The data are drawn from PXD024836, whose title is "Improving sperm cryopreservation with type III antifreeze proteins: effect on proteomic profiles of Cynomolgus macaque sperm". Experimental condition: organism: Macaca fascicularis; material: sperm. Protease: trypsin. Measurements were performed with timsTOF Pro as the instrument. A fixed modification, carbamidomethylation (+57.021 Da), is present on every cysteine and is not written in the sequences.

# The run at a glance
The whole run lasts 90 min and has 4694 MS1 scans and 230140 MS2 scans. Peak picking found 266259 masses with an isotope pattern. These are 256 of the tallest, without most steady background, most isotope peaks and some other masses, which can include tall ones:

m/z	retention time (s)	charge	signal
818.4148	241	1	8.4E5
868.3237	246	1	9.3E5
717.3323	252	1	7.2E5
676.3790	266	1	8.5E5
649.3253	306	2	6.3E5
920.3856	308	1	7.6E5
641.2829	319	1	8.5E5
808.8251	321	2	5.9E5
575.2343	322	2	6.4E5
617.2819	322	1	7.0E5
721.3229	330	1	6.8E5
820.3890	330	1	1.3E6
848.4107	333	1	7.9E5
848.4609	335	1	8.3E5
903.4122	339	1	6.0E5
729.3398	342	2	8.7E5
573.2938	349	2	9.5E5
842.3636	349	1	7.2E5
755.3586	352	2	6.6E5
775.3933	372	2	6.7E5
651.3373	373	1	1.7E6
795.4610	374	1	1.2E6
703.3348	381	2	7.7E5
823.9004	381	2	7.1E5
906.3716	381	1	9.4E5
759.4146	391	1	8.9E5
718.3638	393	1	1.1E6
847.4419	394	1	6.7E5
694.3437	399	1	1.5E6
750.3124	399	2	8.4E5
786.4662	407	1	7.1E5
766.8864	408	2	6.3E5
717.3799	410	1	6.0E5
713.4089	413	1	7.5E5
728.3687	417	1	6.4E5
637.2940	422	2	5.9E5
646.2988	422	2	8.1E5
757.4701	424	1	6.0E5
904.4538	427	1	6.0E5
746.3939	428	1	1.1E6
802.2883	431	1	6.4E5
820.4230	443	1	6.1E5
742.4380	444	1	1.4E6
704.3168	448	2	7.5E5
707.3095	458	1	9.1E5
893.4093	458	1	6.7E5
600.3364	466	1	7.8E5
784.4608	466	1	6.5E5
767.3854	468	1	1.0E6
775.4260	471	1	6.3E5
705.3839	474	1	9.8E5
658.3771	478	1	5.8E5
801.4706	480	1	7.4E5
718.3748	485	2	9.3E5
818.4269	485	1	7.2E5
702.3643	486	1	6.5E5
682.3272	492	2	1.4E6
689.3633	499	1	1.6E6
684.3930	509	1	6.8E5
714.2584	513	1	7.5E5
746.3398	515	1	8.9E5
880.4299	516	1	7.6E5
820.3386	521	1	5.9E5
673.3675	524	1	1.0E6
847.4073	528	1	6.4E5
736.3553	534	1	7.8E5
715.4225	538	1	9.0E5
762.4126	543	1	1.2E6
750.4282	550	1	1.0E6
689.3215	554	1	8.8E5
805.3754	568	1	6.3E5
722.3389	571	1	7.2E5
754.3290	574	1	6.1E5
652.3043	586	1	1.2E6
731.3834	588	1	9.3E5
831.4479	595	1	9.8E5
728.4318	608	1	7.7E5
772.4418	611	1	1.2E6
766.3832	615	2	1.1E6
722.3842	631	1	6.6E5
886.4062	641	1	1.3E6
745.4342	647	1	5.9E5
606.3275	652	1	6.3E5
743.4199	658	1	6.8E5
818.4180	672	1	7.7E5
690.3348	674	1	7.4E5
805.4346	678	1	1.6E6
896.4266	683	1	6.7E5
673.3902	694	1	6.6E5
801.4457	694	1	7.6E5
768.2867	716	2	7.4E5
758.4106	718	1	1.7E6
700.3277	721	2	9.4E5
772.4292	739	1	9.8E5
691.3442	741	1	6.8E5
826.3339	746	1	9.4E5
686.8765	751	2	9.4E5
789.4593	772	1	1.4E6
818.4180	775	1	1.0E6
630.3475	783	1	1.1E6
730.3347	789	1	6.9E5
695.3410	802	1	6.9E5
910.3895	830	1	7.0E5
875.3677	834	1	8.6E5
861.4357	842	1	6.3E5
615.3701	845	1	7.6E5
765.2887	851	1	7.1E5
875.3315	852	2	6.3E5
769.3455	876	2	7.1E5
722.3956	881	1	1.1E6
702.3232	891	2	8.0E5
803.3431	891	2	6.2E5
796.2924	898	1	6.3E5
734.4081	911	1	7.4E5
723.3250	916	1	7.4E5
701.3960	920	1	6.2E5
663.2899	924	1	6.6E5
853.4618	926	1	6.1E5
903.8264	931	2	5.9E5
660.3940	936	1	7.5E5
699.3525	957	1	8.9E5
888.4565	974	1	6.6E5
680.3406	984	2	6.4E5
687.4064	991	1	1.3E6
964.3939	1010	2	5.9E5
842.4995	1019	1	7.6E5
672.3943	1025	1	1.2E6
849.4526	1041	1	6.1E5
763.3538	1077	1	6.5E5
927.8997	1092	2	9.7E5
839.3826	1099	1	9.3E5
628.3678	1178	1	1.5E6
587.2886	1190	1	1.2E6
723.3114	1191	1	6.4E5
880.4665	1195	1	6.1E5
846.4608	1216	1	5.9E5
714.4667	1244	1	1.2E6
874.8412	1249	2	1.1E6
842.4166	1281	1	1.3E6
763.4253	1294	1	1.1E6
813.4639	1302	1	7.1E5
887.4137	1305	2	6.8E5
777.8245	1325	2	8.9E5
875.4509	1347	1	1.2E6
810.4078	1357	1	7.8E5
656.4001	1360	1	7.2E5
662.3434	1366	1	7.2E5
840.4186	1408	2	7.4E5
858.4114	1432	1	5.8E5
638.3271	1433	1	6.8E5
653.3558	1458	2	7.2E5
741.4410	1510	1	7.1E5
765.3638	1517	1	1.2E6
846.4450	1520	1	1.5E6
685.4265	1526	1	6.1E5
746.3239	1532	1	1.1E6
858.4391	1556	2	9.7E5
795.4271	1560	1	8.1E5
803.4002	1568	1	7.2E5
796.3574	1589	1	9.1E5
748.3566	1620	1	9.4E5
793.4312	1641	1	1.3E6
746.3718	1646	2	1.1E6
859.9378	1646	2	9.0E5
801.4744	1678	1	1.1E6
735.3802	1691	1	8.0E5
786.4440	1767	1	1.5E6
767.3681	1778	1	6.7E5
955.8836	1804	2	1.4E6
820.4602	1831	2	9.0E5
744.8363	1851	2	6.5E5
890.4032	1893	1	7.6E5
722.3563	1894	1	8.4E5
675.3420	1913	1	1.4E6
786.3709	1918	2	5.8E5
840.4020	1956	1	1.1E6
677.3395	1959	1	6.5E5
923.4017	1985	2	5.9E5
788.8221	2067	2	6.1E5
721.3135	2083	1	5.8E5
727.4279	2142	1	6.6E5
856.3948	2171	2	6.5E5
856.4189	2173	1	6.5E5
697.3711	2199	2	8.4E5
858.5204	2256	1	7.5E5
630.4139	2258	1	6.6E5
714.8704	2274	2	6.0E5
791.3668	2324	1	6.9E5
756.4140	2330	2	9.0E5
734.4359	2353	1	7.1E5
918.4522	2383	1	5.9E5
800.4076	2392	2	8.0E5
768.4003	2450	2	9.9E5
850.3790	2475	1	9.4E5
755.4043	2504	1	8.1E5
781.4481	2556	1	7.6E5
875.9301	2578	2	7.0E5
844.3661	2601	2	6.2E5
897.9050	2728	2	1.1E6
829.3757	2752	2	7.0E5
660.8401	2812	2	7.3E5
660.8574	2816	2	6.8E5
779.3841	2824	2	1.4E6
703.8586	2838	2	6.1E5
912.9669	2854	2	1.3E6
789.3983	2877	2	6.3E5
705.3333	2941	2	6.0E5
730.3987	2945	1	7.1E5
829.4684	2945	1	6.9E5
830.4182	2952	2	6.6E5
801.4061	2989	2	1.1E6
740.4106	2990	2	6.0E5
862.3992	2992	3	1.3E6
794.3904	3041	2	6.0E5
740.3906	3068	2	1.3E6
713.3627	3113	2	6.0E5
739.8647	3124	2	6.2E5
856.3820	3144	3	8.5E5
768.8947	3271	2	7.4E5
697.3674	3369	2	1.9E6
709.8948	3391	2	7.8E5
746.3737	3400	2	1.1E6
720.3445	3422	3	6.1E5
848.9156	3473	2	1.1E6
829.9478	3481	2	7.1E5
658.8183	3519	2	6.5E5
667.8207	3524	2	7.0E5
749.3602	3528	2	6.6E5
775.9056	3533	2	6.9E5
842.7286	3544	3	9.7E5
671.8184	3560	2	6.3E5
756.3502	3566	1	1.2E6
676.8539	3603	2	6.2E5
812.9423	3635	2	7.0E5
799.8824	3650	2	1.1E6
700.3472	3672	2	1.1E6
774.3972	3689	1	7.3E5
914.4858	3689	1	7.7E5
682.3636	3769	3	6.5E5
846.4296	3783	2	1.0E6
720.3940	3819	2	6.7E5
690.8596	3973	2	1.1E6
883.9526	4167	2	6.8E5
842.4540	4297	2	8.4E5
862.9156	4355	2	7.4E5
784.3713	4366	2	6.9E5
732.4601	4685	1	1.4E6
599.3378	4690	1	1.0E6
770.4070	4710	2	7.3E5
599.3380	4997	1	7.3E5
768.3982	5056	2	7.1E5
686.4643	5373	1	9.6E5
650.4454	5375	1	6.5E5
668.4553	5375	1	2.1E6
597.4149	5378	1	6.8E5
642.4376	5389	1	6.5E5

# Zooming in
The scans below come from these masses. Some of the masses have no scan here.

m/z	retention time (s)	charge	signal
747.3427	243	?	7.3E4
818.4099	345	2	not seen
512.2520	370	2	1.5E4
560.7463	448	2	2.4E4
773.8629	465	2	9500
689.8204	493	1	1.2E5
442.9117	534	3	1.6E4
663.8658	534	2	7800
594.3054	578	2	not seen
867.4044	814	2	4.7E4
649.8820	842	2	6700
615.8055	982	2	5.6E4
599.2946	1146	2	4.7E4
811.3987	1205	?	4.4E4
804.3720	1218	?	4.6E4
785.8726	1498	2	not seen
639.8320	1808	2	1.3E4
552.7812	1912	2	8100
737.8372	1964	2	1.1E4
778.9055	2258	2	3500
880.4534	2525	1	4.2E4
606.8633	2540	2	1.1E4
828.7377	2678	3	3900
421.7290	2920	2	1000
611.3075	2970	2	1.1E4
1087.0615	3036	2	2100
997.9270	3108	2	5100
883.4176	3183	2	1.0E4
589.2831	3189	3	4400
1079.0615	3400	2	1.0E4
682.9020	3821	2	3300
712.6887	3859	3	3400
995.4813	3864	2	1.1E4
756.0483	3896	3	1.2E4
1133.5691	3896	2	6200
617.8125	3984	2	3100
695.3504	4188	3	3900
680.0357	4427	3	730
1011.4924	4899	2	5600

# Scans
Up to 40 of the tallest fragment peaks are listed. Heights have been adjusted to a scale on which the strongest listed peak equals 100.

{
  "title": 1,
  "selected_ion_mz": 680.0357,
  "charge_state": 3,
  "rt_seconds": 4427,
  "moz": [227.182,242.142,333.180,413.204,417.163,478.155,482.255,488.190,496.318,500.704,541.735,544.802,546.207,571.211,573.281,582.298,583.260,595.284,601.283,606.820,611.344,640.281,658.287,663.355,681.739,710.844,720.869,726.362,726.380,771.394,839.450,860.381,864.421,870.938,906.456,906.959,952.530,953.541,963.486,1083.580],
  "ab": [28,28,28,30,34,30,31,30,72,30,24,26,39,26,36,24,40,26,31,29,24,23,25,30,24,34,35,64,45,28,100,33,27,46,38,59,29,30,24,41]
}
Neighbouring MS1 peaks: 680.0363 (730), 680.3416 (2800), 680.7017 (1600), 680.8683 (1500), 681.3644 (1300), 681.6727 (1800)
Best candidate: ILASVDDIQMLLDDHIVK [probable]
Fragment matches: 496.32 y4 | 611.34 y5 | 726.38 y6 | 839.45 y7 | 870.94 y15++ | 906.46 y16++ | 906.96 y16++ isotope | 952.53 y8 | 953.54 y8 isotope | 1083.58 y9

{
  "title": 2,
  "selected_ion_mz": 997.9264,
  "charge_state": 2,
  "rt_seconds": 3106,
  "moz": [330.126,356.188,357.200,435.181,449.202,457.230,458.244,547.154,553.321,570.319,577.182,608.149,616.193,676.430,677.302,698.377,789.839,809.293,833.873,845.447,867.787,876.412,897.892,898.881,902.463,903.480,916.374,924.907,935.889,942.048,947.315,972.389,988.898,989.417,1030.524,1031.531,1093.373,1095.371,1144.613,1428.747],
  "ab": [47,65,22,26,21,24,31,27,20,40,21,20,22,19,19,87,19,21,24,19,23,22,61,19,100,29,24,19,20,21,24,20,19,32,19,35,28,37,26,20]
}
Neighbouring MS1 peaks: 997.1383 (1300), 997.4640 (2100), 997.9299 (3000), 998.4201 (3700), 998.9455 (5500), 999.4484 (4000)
Best candidate: EAESCDCLQGFQLTHSL [secure]
Fragment matches: 330.13 b3 | 356.19 y3 | 457.23 y4 | 570.32 y5 | 577.18 b5 | 698.38 y6 | 789.84 y13++ | 845.45 y7 | 897.89 y15++ | 902.46 y8 | 924.91 y16-NH3++ | 947.32 b8-H2O | 989.42 parent-NH3++ | 1030.52 y9 | 1093.37 b9

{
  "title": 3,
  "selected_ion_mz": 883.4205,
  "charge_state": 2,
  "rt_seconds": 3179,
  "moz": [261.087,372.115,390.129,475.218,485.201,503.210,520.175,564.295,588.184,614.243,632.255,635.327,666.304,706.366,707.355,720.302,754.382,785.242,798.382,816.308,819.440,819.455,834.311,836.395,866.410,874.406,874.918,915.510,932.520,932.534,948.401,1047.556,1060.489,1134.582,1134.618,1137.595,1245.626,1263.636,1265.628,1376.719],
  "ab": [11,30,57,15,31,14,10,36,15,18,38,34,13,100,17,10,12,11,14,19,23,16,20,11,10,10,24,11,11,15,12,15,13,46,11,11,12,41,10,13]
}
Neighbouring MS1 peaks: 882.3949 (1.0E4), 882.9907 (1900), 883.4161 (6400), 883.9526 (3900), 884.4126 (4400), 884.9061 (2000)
Best candidate: EMEIESDLLAATNTTK [secure]
Fragment matches: 261.09 b2 | 372.12 b3-H2O | 390.13 b3 | 475.22 a4 | 485.20 b4-H2O | 503.21 b4 | 564.30 y5 | 614.24 b5-H2O | 632.26 b5 | 635.33 y6 | 706.37 y7 | 816.31 b7-H2O | 819.46 y8 | 834.31 b7 | 874.41 parent-H2O++ | 874.92 parent-NH3++ | 915.51 y9-NH3 | 932.53 y9 | 1047.56 y10 | 1060.49 b9 | 1134.58 y11 | 1245.63 y12-H2O | 1263.64 y12 | 1376.72 y13

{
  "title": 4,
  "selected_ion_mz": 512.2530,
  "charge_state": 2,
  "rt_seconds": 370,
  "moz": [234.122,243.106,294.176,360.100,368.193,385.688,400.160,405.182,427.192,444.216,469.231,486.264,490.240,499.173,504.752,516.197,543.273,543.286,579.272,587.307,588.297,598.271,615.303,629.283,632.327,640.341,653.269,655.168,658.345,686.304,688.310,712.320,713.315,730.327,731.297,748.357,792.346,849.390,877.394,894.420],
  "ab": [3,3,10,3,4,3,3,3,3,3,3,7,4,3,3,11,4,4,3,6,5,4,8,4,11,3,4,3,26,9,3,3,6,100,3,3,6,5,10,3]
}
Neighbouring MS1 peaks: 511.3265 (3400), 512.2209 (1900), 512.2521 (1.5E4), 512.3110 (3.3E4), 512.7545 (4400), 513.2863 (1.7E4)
Best candidate: TIRDEDFK [secure]
Fragment matches: 294.18 y2 | 360.10 DED internal | 469.23 b4-NH3 | 486.26 b4 | 516.20 RDED internal | 587.31 a5 | 598.27 b5-NH3 | 615.30 b5 | 653.27 y5 | 712.32 b6-H2O | 730.33 b6 | 792.35 y6-NH3 | 877.39 b7

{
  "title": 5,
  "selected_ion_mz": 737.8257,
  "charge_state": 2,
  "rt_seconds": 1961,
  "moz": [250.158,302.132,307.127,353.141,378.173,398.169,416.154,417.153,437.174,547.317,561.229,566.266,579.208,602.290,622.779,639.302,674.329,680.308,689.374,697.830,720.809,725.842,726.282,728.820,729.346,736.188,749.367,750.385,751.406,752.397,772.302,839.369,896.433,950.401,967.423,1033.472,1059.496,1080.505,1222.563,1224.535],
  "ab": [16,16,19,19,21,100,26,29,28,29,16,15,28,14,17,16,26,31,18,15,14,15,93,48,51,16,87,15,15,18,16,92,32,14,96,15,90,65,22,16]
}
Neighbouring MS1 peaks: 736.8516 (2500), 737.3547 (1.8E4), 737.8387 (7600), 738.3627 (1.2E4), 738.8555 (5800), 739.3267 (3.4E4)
Best candidate: DHYYFSDLTTGR [secure]
Fragment matches: 398.17 YFS internal | 416.15 b3 | 547.32 y5 | 561.23 YYFS internal | 579.21 b4 | 680.31 y11++ | 726.28 b5 | 728.82 parent-H2O++ | 749.37 y7 | 896.43 y8 | 1059.50 y9 | 1222.56 y10

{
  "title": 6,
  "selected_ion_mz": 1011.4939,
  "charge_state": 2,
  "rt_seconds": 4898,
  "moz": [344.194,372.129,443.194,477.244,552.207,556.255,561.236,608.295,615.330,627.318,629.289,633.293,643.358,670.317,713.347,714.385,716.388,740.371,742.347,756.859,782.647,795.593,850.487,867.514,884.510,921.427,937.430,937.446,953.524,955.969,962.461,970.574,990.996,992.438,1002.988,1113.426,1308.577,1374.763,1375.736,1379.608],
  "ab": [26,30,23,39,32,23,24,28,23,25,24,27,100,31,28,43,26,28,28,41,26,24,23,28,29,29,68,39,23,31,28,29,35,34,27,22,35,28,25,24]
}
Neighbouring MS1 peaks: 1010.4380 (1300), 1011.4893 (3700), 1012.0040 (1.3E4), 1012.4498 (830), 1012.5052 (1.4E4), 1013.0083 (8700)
Best candidate: VPFLWAWNAPSEFCLGK [favoured]
Fragment matches: 344.19 b3 | 477.24 y4 | 643.36 b5 | 714.39 b6 | 937.45 y8 | 1002.99 parent-NH3++ | 1308.58 y11 | 1379.61 y12

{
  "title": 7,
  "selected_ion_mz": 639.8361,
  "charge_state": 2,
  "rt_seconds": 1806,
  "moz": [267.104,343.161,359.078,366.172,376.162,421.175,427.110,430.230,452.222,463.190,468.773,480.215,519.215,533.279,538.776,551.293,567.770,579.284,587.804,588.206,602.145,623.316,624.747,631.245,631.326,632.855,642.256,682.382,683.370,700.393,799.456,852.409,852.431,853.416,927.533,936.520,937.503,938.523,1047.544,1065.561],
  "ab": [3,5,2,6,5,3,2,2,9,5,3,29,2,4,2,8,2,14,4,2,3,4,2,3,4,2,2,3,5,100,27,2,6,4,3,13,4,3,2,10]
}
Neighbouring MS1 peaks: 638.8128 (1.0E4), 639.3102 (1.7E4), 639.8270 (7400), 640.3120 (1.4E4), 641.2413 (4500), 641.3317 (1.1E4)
Best candidate: NVEHVPLSLDR [probable]
Fragment matches: 343.16 b3 | 366.17 VEH internal | 452.22 a4 | 463.19 b4-NH3 | 480.22 b4 | 533.28 y9++ | 551.29 a5 | 579.28 b5 | 631.33 parent-NH3++ | 682.38 y6-H2O | 683.37 y6-NH3 | 700.39 y6 | 799.46 y7 | 936.52 y8 | 1047.54 y9-H2O | 1065.56 y9

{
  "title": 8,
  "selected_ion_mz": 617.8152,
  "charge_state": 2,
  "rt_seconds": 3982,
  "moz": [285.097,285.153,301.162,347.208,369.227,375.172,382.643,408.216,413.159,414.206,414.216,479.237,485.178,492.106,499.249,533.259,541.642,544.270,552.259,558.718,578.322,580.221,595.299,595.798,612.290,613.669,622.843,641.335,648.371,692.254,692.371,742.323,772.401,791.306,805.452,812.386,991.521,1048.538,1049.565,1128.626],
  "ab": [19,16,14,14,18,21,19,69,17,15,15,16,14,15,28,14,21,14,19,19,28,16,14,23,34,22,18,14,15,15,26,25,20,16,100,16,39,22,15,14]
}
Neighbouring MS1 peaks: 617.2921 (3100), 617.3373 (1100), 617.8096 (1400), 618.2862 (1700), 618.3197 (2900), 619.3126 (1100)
Best candidate: WGWLNAVFNK [secure]
Fragment matches: 285.15 NAV internal | 408.22 y3 | 414.21 WLN internal | 578.32 y5 | 692.37 y6 | 805.45 y7 | 991.52 y8 | 1048.54 y9

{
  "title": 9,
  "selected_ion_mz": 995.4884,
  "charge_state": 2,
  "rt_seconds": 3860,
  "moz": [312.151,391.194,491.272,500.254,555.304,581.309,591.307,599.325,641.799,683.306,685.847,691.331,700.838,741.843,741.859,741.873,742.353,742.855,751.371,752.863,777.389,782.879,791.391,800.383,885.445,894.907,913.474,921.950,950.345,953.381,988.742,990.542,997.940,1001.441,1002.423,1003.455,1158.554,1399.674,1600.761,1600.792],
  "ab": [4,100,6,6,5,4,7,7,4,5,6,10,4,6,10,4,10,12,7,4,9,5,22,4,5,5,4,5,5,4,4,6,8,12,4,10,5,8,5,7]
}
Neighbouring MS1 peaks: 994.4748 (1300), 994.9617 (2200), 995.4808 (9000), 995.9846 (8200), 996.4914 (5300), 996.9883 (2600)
Best candidate: no reliable match

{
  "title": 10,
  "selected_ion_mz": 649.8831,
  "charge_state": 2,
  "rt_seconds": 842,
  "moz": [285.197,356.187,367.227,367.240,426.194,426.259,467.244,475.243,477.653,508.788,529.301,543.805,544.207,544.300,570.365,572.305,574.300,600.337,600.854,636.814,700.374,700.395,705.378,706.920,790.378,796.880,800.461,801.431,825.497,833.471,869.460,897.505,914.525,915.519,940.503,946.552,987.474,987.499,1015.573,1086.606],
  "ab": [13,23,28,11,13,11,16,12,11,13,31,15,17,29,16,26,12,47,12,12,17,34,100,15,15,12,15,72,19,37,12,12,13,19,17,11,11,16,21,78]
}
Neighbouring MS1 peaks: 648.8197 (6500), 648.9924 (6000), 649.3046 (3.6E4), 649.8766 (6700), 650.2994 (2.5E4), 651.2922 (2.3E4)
Best candidate: VLATLTKPVGGDK [uncertain] or VLATITKPVGGDK [uncertain]
Fragment matches (top candidate): 367.24 b4-H2O | 426.19 PVGGD internal | 475.24 y5 | 543.81 y11++ | 572.31 y6 | 600.34 y12++ | 700.40 y7 | 801.43 y8 | 897.51 y9-NH3 | 914.53 y9 | 1015.57 y10 | 1086.61 y11

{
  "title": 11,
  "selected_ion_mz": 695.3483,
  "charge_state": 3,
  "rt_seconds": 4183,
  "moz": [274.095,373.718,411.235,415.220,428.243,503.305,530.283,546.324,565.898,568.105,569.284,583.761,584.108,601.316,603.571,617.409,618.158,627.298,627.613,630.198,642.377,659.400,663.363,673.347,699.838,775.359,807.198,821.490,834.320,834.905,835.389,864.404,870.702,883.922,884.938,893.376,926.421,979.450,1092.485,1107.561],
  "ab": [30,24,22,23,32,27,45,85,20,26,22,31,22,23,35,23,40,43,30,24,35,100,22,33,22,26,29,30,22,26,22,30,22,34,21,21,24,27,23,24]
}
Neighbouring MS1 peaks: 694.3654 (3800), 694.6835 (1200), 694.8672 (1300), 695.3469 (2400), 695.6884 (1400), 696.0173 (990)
Best candidate: LGGSLADSYLDEGFLLDKK[+43.0058] [outside chance] or LGGSLADSYLDEGFLLDK[+43.0058]K [outside chance]
Fragment matches (top candidate): 415.22 y3-H2O | 428.24 b5 | 546.32 y4 | 642.38 y5-NH3 | 659.40 y5 | 864.40 b9 | 1107.56 y9

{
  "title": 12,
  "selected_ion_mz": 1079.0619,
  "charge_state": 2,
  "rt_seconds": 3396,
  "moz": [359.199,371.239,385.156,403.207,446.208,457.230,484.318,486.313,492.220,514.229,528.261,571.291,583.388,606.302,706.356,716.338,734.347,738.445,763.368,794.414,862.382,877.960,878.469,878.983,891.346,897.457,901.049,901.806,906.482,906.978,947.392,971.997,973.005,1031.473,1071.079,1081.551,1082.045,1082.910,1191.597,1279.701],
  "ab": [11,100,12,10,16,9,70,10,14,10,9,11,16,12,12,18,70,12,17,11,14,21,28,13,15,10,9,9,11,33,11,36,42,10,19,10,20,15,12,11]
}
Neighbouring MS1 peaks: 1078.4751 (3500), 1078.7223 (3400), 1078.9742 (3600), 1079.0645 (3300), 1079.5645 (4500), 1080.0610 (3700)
Best candidate: TLMGPAYGSPIEQTQVLPVR [probable]
Fragment matches: 371.24 y3 | 403.21 b4 | 484.32 y4 | 571.29 b6 | 583.39 y5 | 706.36 a7 | 716.34 b7-H2O | 734.35 b7 | 877.96 y16++ | 878.47 y16++ isotope | 897.46 y17-H2O++ | 906.48 y17++ | 972.00 y18++ | 1279.70 y11

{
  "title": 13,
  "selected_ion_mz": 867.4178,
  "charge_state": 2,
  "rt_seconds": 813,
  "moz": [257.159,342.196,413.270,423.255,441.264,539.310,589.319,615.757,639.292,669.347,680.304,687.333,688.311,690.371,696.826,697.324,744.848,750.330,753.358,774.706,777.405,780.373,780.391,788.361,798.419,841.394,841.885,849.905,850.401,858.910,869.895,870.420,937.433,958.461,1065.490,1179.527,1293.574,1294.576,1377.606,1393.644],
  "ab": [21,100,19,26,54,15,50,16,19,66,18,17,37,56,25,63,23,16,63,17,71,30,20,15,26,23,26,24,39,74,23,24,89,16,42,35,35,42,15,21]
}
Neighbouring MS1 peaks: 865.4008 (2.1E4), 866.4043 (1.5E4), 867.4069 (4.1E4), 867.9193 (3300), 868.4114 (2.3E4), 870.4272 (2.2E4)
Best candidate: EVIVNNQCSTNSLQK [secure]
Fragment matches: 257.16 y2-H2O | 342.20 b3 | 413.27 a4 | 423.26 b4-H2O | 441.26 b4 | 589.32 y5 | 669.35 b6 | 688.31 y12-NH3++ | 690.37 y6 | 696.83 y12++ | 744.85 y13-NH3++ | 753.36 y13++ | 777.41 y7 | 780.39 b7-NH3 | 858.91 parent-NH3++ | 937.43 y8 | 1065.49 y9 | 1179.53 y10 | 1293.57 y11 | 1294.58 y11 isotope

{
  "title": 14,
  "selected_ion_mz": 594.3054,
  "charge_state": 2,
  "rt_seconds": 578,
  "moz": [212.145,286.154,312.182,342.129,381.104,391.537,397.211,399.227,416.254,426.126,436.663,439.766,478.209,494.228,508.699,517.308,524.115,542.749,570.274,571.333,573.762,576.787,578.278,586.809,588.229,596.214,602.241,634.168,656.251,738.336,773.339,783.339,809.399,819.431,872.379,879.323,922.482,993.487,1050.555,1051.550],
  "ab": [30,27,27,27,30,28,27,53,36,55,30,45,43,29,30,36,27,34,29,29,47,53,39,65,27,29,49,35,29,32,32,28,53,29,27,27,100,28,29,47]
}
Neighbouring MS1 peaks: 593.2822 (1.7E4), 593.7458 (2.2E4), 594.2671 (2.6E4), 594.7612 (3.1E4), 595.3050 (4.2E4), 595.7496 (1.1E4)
Best candidate: HQLYETIQR [secure]
Fragment matches: 399.23 y3-NH3 | 416.25 y3 | 809.40 y6 | 922.48 y7

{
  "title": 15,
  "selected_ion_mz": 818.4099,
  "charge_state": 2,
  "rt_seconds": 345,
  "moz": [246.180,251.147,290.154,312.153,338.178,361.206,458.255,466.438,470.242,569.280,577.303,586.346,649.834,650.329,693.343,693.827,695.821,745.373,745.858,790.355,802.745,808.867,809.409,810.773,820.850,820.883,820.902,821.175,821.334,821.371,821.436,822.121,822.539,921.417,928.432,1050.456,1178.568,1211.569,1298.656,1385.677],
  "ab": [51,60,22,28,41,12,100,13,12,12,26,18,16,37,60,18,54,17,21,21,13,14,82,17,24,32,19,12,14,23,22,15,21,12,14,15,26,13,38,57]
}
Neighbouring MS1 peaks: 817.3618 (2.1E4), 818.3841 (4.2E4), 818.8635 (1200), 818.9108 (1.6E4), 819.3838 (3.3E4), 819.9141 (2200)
Best candidate: HLSPAASQEEKPDVK [secure]
Fragment matches: 246.18 y2 | 251.15 b2 | 312.15 PDV internal | 338.18 b3 | 361.21 y3 | 458.26 y4 | 577.30 b6 | 586.35 y5 | 649.83 y12++ | 693.34 y13++ | 695.82 b13++ | 745.37 b14++ | 809.41 parent-H2O++ | 921.42 b9 | 1050.46 b10 | 1178.57 b11 | 1298.66 y12 | 1385.68 y13

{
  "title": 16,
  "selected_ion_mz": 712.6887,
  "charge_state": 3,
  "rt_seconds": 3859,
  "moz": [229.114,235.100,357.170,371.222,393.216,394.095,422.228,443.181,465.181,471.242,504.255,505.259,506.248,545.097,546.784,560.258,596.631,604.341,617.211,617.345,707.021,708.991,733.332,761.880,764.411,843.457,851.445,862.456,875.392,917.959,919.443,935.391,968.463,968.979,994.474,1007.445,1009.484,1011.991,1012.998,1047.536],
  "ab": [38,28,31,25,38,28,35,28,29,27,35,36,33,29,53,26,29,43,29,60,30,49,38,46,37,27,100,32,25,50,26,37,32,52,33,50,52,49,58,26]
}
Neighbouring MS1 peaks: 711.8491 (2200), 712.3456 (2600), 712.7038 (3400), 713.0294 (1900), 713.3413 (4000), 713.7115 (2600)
Best candidate: LSTALEHQEYISFLEDLK [probable]
Fragment matches: 471.24 LEDL internal | 504.26 y4 | 617.35 y5 | 707.02 parent-NH3+++ | 764.41 y6 | 851.45 y7 | 917.96 y15++ | 968.46 y16++ | 1009.48 b9 | 1011.99 y17++

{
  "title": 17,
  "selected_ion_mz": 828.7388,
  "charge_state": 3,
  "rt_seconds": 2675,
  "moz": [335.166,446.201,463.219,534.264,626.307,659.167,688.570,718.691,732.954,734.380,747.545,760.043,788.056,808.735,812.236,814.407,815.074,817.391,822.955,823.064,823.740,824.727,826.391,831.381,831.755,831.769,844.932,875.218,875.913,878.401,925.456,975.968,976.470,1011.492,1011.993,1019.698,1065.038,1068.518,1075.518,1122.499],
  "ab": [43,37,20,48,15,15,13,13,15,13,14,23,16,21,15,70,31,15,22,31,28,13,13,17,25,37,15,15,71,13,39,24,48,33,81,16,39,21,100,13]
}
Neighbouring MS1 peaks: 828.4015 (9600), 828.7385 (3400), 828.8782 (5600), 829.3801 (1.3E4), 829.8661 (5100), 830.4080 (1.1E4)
Best candidate: YK[+43.0058]QATVGDINTERPGMLDFTGK [outside chance] or [+43.0058]-YKQATVGDINTERPGMLDFTGK [outside chance]
Fragment matches (top candidate): 335.17 b2 | 446.20 b3-NH3 | 463.22 b3 | 534.26 b4 | 734.38 b6 | 823.06 parent-NH3+++ | 875.91 y16++ | 925.46 y17++ | 975.97 y18++ | 976.47 y18++ isotope | 1011.49 y19++ | 1075.52 y20++

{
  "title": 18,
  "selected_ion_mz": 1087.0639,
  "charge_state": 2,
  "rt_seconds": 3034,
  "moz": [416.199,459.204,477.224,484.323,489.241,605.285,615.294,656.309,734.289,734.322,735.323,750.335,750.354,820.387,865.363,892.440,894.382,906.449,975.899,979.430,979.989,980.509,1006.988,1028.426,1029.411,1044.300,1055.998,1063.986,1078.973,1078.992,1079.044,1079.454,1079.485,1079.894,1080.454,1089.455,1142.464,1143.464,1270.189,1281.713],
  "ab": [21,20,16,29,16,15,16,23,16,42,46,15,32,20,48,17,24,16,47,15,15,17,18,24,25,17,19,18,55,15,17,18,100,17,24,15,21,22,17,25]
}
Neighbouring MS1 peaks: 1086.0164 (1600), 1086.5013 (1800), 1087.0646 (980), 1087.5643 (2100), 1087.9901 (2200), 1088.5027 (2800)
Against scan 12, the neutral mass is about 16.00 Da heavier. The peaks in common include that scan's y4. Shifted by that mass, divided by the ion's charge: that scan's b7 to 750.35, y18++ to 979.99.
Best candidate: TLM[+15.9949]GPAYGSPIEQTQVLPVR [uncertain]
Fragment matches: 484.32 y4 | 750.35 b7 | 979.99 y18++

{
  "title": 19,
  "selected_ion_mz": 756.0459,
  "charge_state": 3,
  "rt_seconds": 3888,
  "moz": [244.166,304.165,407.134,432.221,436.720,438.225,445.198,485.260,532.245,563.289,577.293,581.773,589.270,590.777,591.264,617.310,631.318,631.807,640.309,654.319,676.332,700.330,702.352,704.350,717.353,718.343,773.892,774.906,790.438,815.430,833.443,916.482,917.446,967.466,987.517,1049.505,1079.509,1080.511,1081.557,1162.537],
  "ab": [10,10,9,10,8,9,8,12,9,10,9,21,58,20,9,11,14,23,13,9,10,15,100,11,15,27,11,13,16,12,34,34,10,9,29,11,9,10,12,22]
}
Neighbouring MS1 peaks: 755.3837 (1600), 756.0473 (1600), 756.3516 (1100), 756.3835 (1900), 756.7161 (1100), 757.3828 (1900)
Best candidate: VGFAGQASPTYTVATILGCQPK [secure]
Fragment matches: 244.17 y2 | 304.17 b3 | 432.22 b5 | 485.26 y9-H2O++ | 532.25 y4 | 589.27 y5 | 631.32 b7 | 700.33 b8-H2O | 702.35 y6 | 718.34 b8 | 774.91 y14++ | 815.43 y7 | 916.48 y8 | 987.52 y9 | 1079.51 b11 | 1080.51 b11 isotope | 1162.54 b12-H2O

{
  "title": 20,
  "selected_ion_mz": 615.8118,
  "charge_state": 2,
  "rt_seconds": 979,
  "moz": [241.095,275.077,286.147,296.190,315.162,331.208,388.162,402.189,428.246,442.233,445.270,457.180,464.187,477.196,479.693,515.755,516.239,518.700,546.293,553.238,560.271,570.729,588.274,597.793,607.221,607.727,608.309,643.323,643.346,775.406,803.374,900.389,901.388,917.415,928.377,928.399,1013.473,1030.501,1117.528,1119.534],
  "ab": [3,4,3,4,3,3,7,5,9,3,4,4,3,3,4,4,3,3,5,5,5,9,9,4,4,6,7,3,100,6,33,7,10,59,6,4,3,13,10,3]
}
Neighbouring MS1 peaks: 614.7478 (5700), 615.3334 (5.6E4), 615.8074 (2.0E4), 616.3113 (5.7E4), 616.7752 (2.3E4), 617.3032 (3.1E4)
Best candidate: LSINCPSQGVR [secure]
Fragment matches: 275.08 NC internal | 296.19 b3-H2O | 315.16 SIN internal | 331.21 y3 | 388.16 INC internal | 402.19 y7++ | 428.25 b4 | 442.23 y4-NH3 | 515.76 y9++ | 546.29 y5 | 588.27 b5 | 643.35 y6 | 803.37 y7 | 900.39 y8-NH3 | 917.42 y8 | 1013.47 y9-NH3 | 1030.50 y9 | 1117.53 y10

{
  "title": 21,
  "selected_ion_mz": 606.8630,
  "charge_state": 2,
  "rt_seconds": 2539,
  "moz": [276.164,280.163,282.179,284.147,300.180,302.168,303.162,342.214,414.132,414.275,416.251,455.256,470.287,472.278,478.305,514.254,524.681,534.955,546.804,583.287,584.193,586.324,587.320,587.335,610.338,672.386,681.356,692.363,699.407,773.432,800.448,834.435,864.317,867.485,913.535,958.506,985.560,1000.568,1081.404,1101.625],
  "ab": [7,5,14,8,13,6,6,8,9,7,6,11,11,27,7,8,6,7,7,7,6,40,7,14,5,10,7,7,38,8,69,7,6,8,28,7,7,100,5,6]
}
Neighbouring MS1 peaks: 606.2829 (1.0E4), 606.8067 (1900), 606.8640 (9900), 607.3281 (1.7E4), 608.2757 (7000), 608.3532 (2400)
Best candidate: LVSLTLNPVTR [secure]
Fragment matches: 276.16 y2 | 282.18 b3-H2O | 302.17 SLT internal | 455.26 y4-NH3 | 472.28 y4 | 586.32 y5 | 699.41 y6 | 800.45 y7 | 913.54 y8 | 1000.57 y9

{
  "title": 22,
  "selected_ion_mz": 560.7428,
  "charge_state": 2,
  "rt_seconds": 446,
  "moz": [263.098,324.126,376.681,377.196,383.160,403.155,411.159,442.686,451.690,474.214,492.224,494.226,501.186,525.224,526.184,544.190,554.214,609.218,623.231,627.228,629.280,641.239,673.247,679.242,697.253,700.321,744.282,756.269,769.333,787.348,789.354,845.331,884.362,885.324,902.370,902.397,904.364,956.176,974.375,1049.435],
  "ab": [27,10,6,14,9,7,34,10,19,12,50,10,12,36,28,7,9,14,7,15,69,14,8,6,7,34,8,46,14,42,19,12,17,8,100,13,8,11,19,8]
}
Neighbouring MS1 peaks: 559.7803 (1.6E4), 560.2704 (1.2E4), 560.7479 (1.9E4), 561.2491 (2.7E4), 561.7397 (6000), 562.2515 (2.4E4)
Best candidate: AFDSAHDTEK [secure]
Fragment matches: 263.10 FD internal | 324.13 AHD internal | 377.20 y3 | 403.16 b4-H2O | 411.16 DSAH internal | 442.69 y8-H2O++ | 451.69 y8++ | 474.21 y4-H2O | 492.22 y4 | 525.22 y9++ | 629.28 y5 | 700.32 y6 | 744.28 b7 | 769.33 y7-H2O | 787.35 y7 | 845.33 b8 | 884.36 y8-H2O | 902.37 y8 | 974.38 b9 | 1049.44 y9

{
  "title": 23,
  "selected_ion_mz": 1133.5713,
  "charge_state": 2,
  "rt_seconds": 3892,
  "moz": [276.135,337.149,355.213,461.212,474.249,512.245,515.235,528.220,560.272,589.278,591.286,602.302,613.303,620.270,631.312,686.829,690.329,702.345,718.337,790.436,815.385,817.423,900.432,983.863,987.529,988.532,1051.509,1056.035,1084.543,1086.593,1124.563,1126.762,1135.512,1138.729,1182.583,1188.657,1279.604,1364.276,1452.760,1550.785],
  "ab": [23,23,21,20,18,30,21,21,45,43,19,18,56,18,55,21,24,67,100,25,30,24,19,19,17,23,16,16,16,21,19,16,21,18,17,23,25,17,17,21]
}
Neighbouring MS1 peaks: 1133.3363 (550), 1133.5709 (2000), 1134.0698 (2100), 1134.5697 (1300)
Same neutral mass as scan 19, in a different charge state and at about the same time. Shared peaks include that scan's b7, y5 and y9.
Best candidate: VGFAGQASPTYTVATILGCQPK [uncertain]
Fragment matches: 276.14 GFA internal | 515.24 y4-NH3 | 560.27 b6 | 589.28 y5 | 613.30 b7-H2O | 631.31 b7 | 987.53 y9 | 1086.59 y10 | 1124.56 parent-H2O++

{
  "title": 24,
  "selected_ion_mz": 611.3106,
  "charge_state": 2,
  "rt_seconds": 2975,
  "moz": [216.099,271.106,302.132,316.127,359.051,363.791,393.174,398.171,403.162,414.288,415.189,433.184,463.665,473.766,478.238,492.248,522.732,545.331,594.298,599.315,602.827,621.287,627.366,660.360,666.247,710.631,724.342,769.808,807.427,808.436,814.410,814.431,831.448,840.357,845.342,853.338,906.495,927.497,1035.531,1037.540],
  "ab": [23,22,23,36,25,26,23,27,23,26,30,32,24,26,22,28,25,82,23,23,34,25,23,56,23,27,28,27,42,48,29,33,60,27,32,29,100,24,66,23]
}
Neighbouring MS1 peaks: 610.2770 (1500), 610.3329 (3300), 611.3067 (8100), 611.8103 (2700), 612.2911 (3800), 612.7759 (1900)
Best candidate: WEVFDGTVIR [secure]
Fragment matches: 316.13 b2 | 415.19 b3 | 545.33 y5 | 660.36 y6 | 807.43 y7 | 906.50 y8 | 1035.53 y9

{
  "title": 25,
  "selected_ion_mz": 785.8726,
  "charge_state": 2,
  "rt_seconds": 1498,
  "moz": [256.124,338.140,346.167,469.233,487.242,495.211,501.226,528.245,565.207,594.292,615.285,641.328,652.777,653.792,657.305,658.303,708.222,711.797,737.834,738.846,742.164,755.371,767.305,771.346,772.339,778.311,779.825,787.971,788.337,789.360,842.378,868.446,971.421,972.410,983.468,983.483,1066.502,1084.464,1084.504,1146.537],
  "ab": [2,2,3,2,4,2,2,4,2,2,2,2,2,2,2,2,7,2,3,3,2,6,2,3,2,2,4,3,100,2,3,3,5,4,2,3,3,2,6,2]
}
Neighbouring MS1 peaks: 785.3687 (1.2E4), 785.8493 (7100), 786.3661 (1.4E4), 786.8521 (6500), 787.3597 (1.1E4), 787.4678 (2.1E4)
Best candidate: SAGASIIEAGTSESYK [probable]
Fragment matches: 469.23 b6-H2O | 487.24 b6 | 771.35 y7 | 842.38 y8 | 971.42 y9 | 1066.50 y10-H2O | 1084.50 y10

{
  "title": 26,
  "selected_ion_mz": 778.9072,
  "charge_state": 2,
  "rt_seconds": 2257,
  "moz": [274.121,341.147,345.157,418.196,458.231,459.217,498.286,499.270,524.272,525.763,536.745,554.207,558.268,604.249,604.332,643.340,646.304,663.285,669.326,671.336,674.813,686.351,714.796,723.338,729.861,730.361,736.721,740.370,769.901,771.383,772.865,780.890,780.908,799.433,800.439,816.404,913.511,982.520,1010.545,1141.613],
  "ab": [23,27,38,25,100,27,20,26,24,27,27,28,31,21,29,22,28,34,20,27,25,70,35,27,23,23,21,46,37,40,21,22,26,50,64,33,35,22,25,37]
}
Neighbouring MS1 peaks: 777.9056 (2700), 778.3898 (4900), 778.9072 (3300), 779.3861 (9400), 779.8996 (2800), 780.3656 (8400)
Best candidate: LCAAAASILGK[+43.0058]PADR [probable]
Fragment matches: 274.12 b2 | 345.16 b3 | 458.23 y4 | 558.27 b6 | 669.33 y6-NH3 | 686.35 y6 | 740.37 b8-H2O | 769.90 parent-H2O++ | 799.43 y7 | 982.52 y9-NH3 | 1141.61 y11

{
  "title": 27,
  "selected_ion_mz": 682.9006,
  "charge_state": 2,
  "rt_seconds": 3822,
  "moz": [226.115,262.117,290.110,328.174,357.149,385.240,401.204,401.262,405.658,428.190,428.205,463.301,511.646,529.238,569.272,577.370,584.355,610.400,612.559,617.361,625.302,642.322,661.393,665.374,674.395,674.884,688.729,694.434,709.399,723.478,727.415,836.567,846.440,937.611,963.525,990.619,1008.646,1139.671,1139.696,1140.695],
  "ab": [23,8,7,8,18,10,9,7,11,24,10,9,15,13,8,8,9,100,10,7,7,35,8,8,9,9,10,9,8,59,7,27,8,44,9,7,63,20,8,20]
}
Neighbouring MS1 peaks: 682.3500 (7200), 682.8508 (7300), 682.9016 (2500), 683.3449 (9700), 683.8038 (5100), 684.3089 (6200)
Best candidate: PQMATLLPLRPK [secure]
Fragment matches: 226.12 b2 | 357.15 b3 | 428.19 b4 | 529.24 b5 | 610.40 y5 | 625.30 b6-NH3 | 642.32 b6 | 674.40 parent-NH3++ | 723.48 y6 | 836.57 y7 | 937.61 y8 | 990.62 y9-H2O | 1008.65 y9 | 1139.70 y10

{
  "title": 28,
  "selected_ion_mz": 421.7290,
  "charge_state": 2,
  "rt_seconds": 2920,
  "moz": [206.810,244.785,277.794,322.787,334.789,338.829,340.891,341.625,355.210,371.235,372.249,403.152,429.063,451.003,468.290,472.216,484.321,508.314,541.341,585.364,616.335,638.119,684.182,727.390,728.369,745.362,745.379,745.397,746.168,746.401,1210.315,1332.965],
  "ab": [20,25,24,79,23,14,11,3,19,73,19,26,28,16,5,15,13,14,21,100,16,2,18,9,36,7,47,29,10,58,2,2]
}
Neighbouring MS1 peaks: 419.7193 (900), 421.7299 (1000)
Best candidate: PCTLPVR [secure]
Fragment matches: 371.24 y3 | 472.22 b4 | 484.32 y4 | 585.36 y5 | 728.37 y6-NH3 | 745.40 y6

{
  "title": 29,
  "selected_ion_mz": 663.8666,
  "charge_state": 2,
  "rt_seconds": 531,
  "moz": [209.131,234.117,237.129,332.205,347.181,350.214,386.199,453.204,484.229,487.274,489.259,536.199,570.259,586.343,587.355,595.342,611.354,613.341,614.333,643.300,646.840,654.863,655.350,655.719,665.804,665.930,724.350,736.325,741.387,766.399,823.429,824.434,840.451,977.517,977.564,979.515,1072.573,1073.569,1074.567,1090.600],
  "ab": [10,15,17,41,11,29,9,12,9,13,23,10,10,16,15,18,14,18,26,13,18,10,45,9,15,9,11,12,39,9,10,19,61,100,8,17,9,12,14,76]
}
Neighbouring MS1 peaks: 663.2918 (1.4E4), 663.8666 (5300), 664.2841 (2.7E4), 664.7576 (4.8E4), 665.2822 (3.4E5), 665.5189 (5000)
Best candidate: HVLHVQLNRPN [secure]
Fragment matches: 237.13 b2 | 332.21 b3-H2O | 350.21 b3 | 487.27 b4 | 489.26 y8++ | 586.34 b5 | 595.34 y10++ | 613.34 y5 | 654.86 parent-H2O++ | 655.35 parent-NH3++ | 741.39 y6 | 823.43 y7-NH3 | 840.45 y7 | 977.52 y8 | 1073.57 y9-NH3 | 1074.57 y9-NH3 isotope | 1090.60 y9

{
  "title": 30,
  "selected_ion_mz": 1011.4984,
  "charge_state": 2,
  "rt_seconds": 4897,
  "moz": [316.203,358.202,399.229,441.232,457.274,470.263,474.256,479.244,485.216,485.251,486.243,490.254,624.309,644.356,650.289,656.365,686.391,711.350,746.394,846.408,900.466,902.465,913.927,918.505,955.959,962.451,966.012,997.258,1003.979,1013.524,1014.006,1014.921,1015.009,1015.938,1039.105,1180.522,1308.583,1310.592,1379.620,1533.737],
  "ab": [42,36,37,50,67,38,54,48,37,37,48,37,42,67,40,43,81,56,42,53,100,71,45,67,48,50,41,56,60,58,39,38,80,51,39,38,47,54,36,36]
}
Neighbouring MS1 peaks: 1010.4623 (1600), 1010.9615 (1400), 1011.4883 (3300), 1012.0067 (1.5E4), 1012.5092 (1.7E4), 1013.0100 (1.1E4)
Best candidate: VPFLWAWNAPSEFCLGK [favoured]
Fragment matches: 457.27 b4 | 624.31 y5 | 900.47 b7 | 1308.58 y11 | 1379.62 y12

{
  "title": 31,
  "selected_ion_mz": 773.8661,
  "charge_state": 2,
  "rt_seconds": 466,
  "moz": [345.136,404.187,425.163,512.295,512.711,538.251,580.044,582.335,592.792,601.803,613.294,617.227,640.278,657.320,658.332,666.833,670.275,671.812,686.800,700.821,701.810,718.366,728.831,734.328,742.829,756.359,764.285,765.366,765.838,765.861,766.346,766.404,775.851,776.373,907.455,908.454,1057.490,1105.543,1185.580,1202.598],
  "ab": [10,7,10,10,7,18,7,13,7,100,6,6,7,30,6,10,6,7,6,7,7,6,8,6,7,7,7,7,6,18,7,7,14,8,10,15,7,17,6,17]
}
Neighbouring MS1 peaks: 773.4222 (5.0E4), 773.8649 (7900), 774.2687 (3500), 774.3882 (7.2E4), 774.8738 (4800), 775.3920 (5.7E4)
Best candidate: TNEPPTGMHANLHK [probable]
Fragment matches: 345.14 b3 | 425.16 b4-NH3 | 582.34 y5 | 592.79 y11-H2O++ | 601.80 y11++ | 640.28 b6 | 657.32 y12-H2O++ | 700.82 b13++ | 765.37 parent-NH3++ | 907.46 y8 | 1105.54 y10 | 1185.58 y11-NH3 | 1202.60 y11

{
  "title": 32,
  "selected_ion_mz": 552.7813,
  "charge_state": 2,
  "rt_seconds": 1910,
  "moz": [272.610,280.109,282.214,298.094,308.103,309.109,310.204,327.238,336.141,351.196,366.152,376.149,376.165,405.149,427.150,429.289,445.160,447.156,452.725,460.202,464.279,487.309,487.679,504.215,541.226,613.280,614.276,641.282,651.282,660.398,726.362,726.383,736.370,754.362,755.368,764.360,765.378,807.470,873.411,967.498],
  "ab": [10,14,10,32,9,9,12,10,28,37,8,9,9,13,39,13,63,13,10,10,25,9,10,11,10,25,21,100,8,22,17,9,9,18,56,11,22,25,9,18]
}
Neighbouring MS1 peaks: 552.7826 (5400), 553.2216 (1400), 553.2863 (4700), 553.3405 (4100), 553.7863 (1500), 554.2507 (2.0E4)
Best candidate: HCFPVIFGK [secure]
Fragment matches: 280.11 CF-CO internal | 298.09 b2 | 308.10 CF internal | 351.20 y3 | 427.15 b3-H2O | 445.16 b3 | 464.28 y4 | 613.28 a5 | 641.28 b5 | 660.40 y6 | 754.36 b6 | 807.47 y7 | 967.50 y8

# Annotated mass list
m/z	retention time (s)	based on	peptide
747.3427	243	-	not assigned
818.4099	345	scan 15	HLSPAASQEEKPDVK
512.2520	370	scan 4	TIRDEDFK
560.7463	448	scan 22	AFDSAHDTEK
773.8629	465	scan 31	TNEPPTGMHANLHK
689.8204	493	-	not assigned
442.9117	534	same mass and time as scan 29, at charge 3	HVLHVQLNRPN
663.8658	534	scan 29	HVLHVQLNRPN
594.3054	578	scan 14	HQLYETIQR
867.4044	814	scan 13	EVIVNNQCSTNSLQK
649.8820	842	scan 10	VLATLTKPVGGDK (I or L uncertain)
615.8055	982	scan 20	LSINCPSQGVR
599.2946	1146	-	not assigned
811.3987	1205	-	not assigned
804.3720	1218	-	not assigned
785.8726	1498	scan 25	SAGASIIEAGTSESYK
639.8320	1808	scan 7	NVEHVPLSLDR
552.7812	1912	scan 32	HCFPVIFGK
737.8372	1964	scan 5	DHYYFSDLTTGR
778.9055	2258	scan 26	LCAAAASILGK[+43.0058]PADR
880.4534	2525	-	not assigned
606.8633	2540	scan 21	LVSLTLNPVTR
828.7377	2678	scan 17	YK[+43.0058]QATVGDINTERPGMLDFTGK (only a guess)
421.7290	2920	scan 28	PCTLPVR
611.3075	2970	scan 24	WEVFDGTVIR
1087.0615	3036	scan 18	TLM[+15.9949]GPAYGSPIEQTQVLPVR (uncertain)
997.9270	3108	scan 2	EAESCDCLQGFQLTHSL
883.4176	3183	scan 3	EMEIESDLLAATNTTK
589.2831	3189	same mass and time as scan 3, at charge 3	EMEIESDLLAATNTTK
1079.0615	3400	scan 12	TLMGPAYGSPIEQTQVLPVR
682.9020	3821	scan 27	PQMATLLPLRPK
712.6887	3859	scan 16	LSTALEHQEYISFLEDLK
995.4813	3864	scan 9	not assigned
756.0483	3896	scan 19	VGFAGQASPTYTVATILGCQPK
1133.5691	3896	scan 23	VGFAGQASPTYTVATILGCQPK (uncertain)
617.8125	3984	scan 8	WGWLNAVFNK
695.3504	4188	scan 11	LGGSLADSYLDEGFLLDKK[+43.0058] (only a guess)
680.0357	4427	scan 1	ILASVDDIQMLLDDHIVK
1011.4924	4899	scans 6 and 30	VPFLWAWNAPSEFCLGK (uncertain)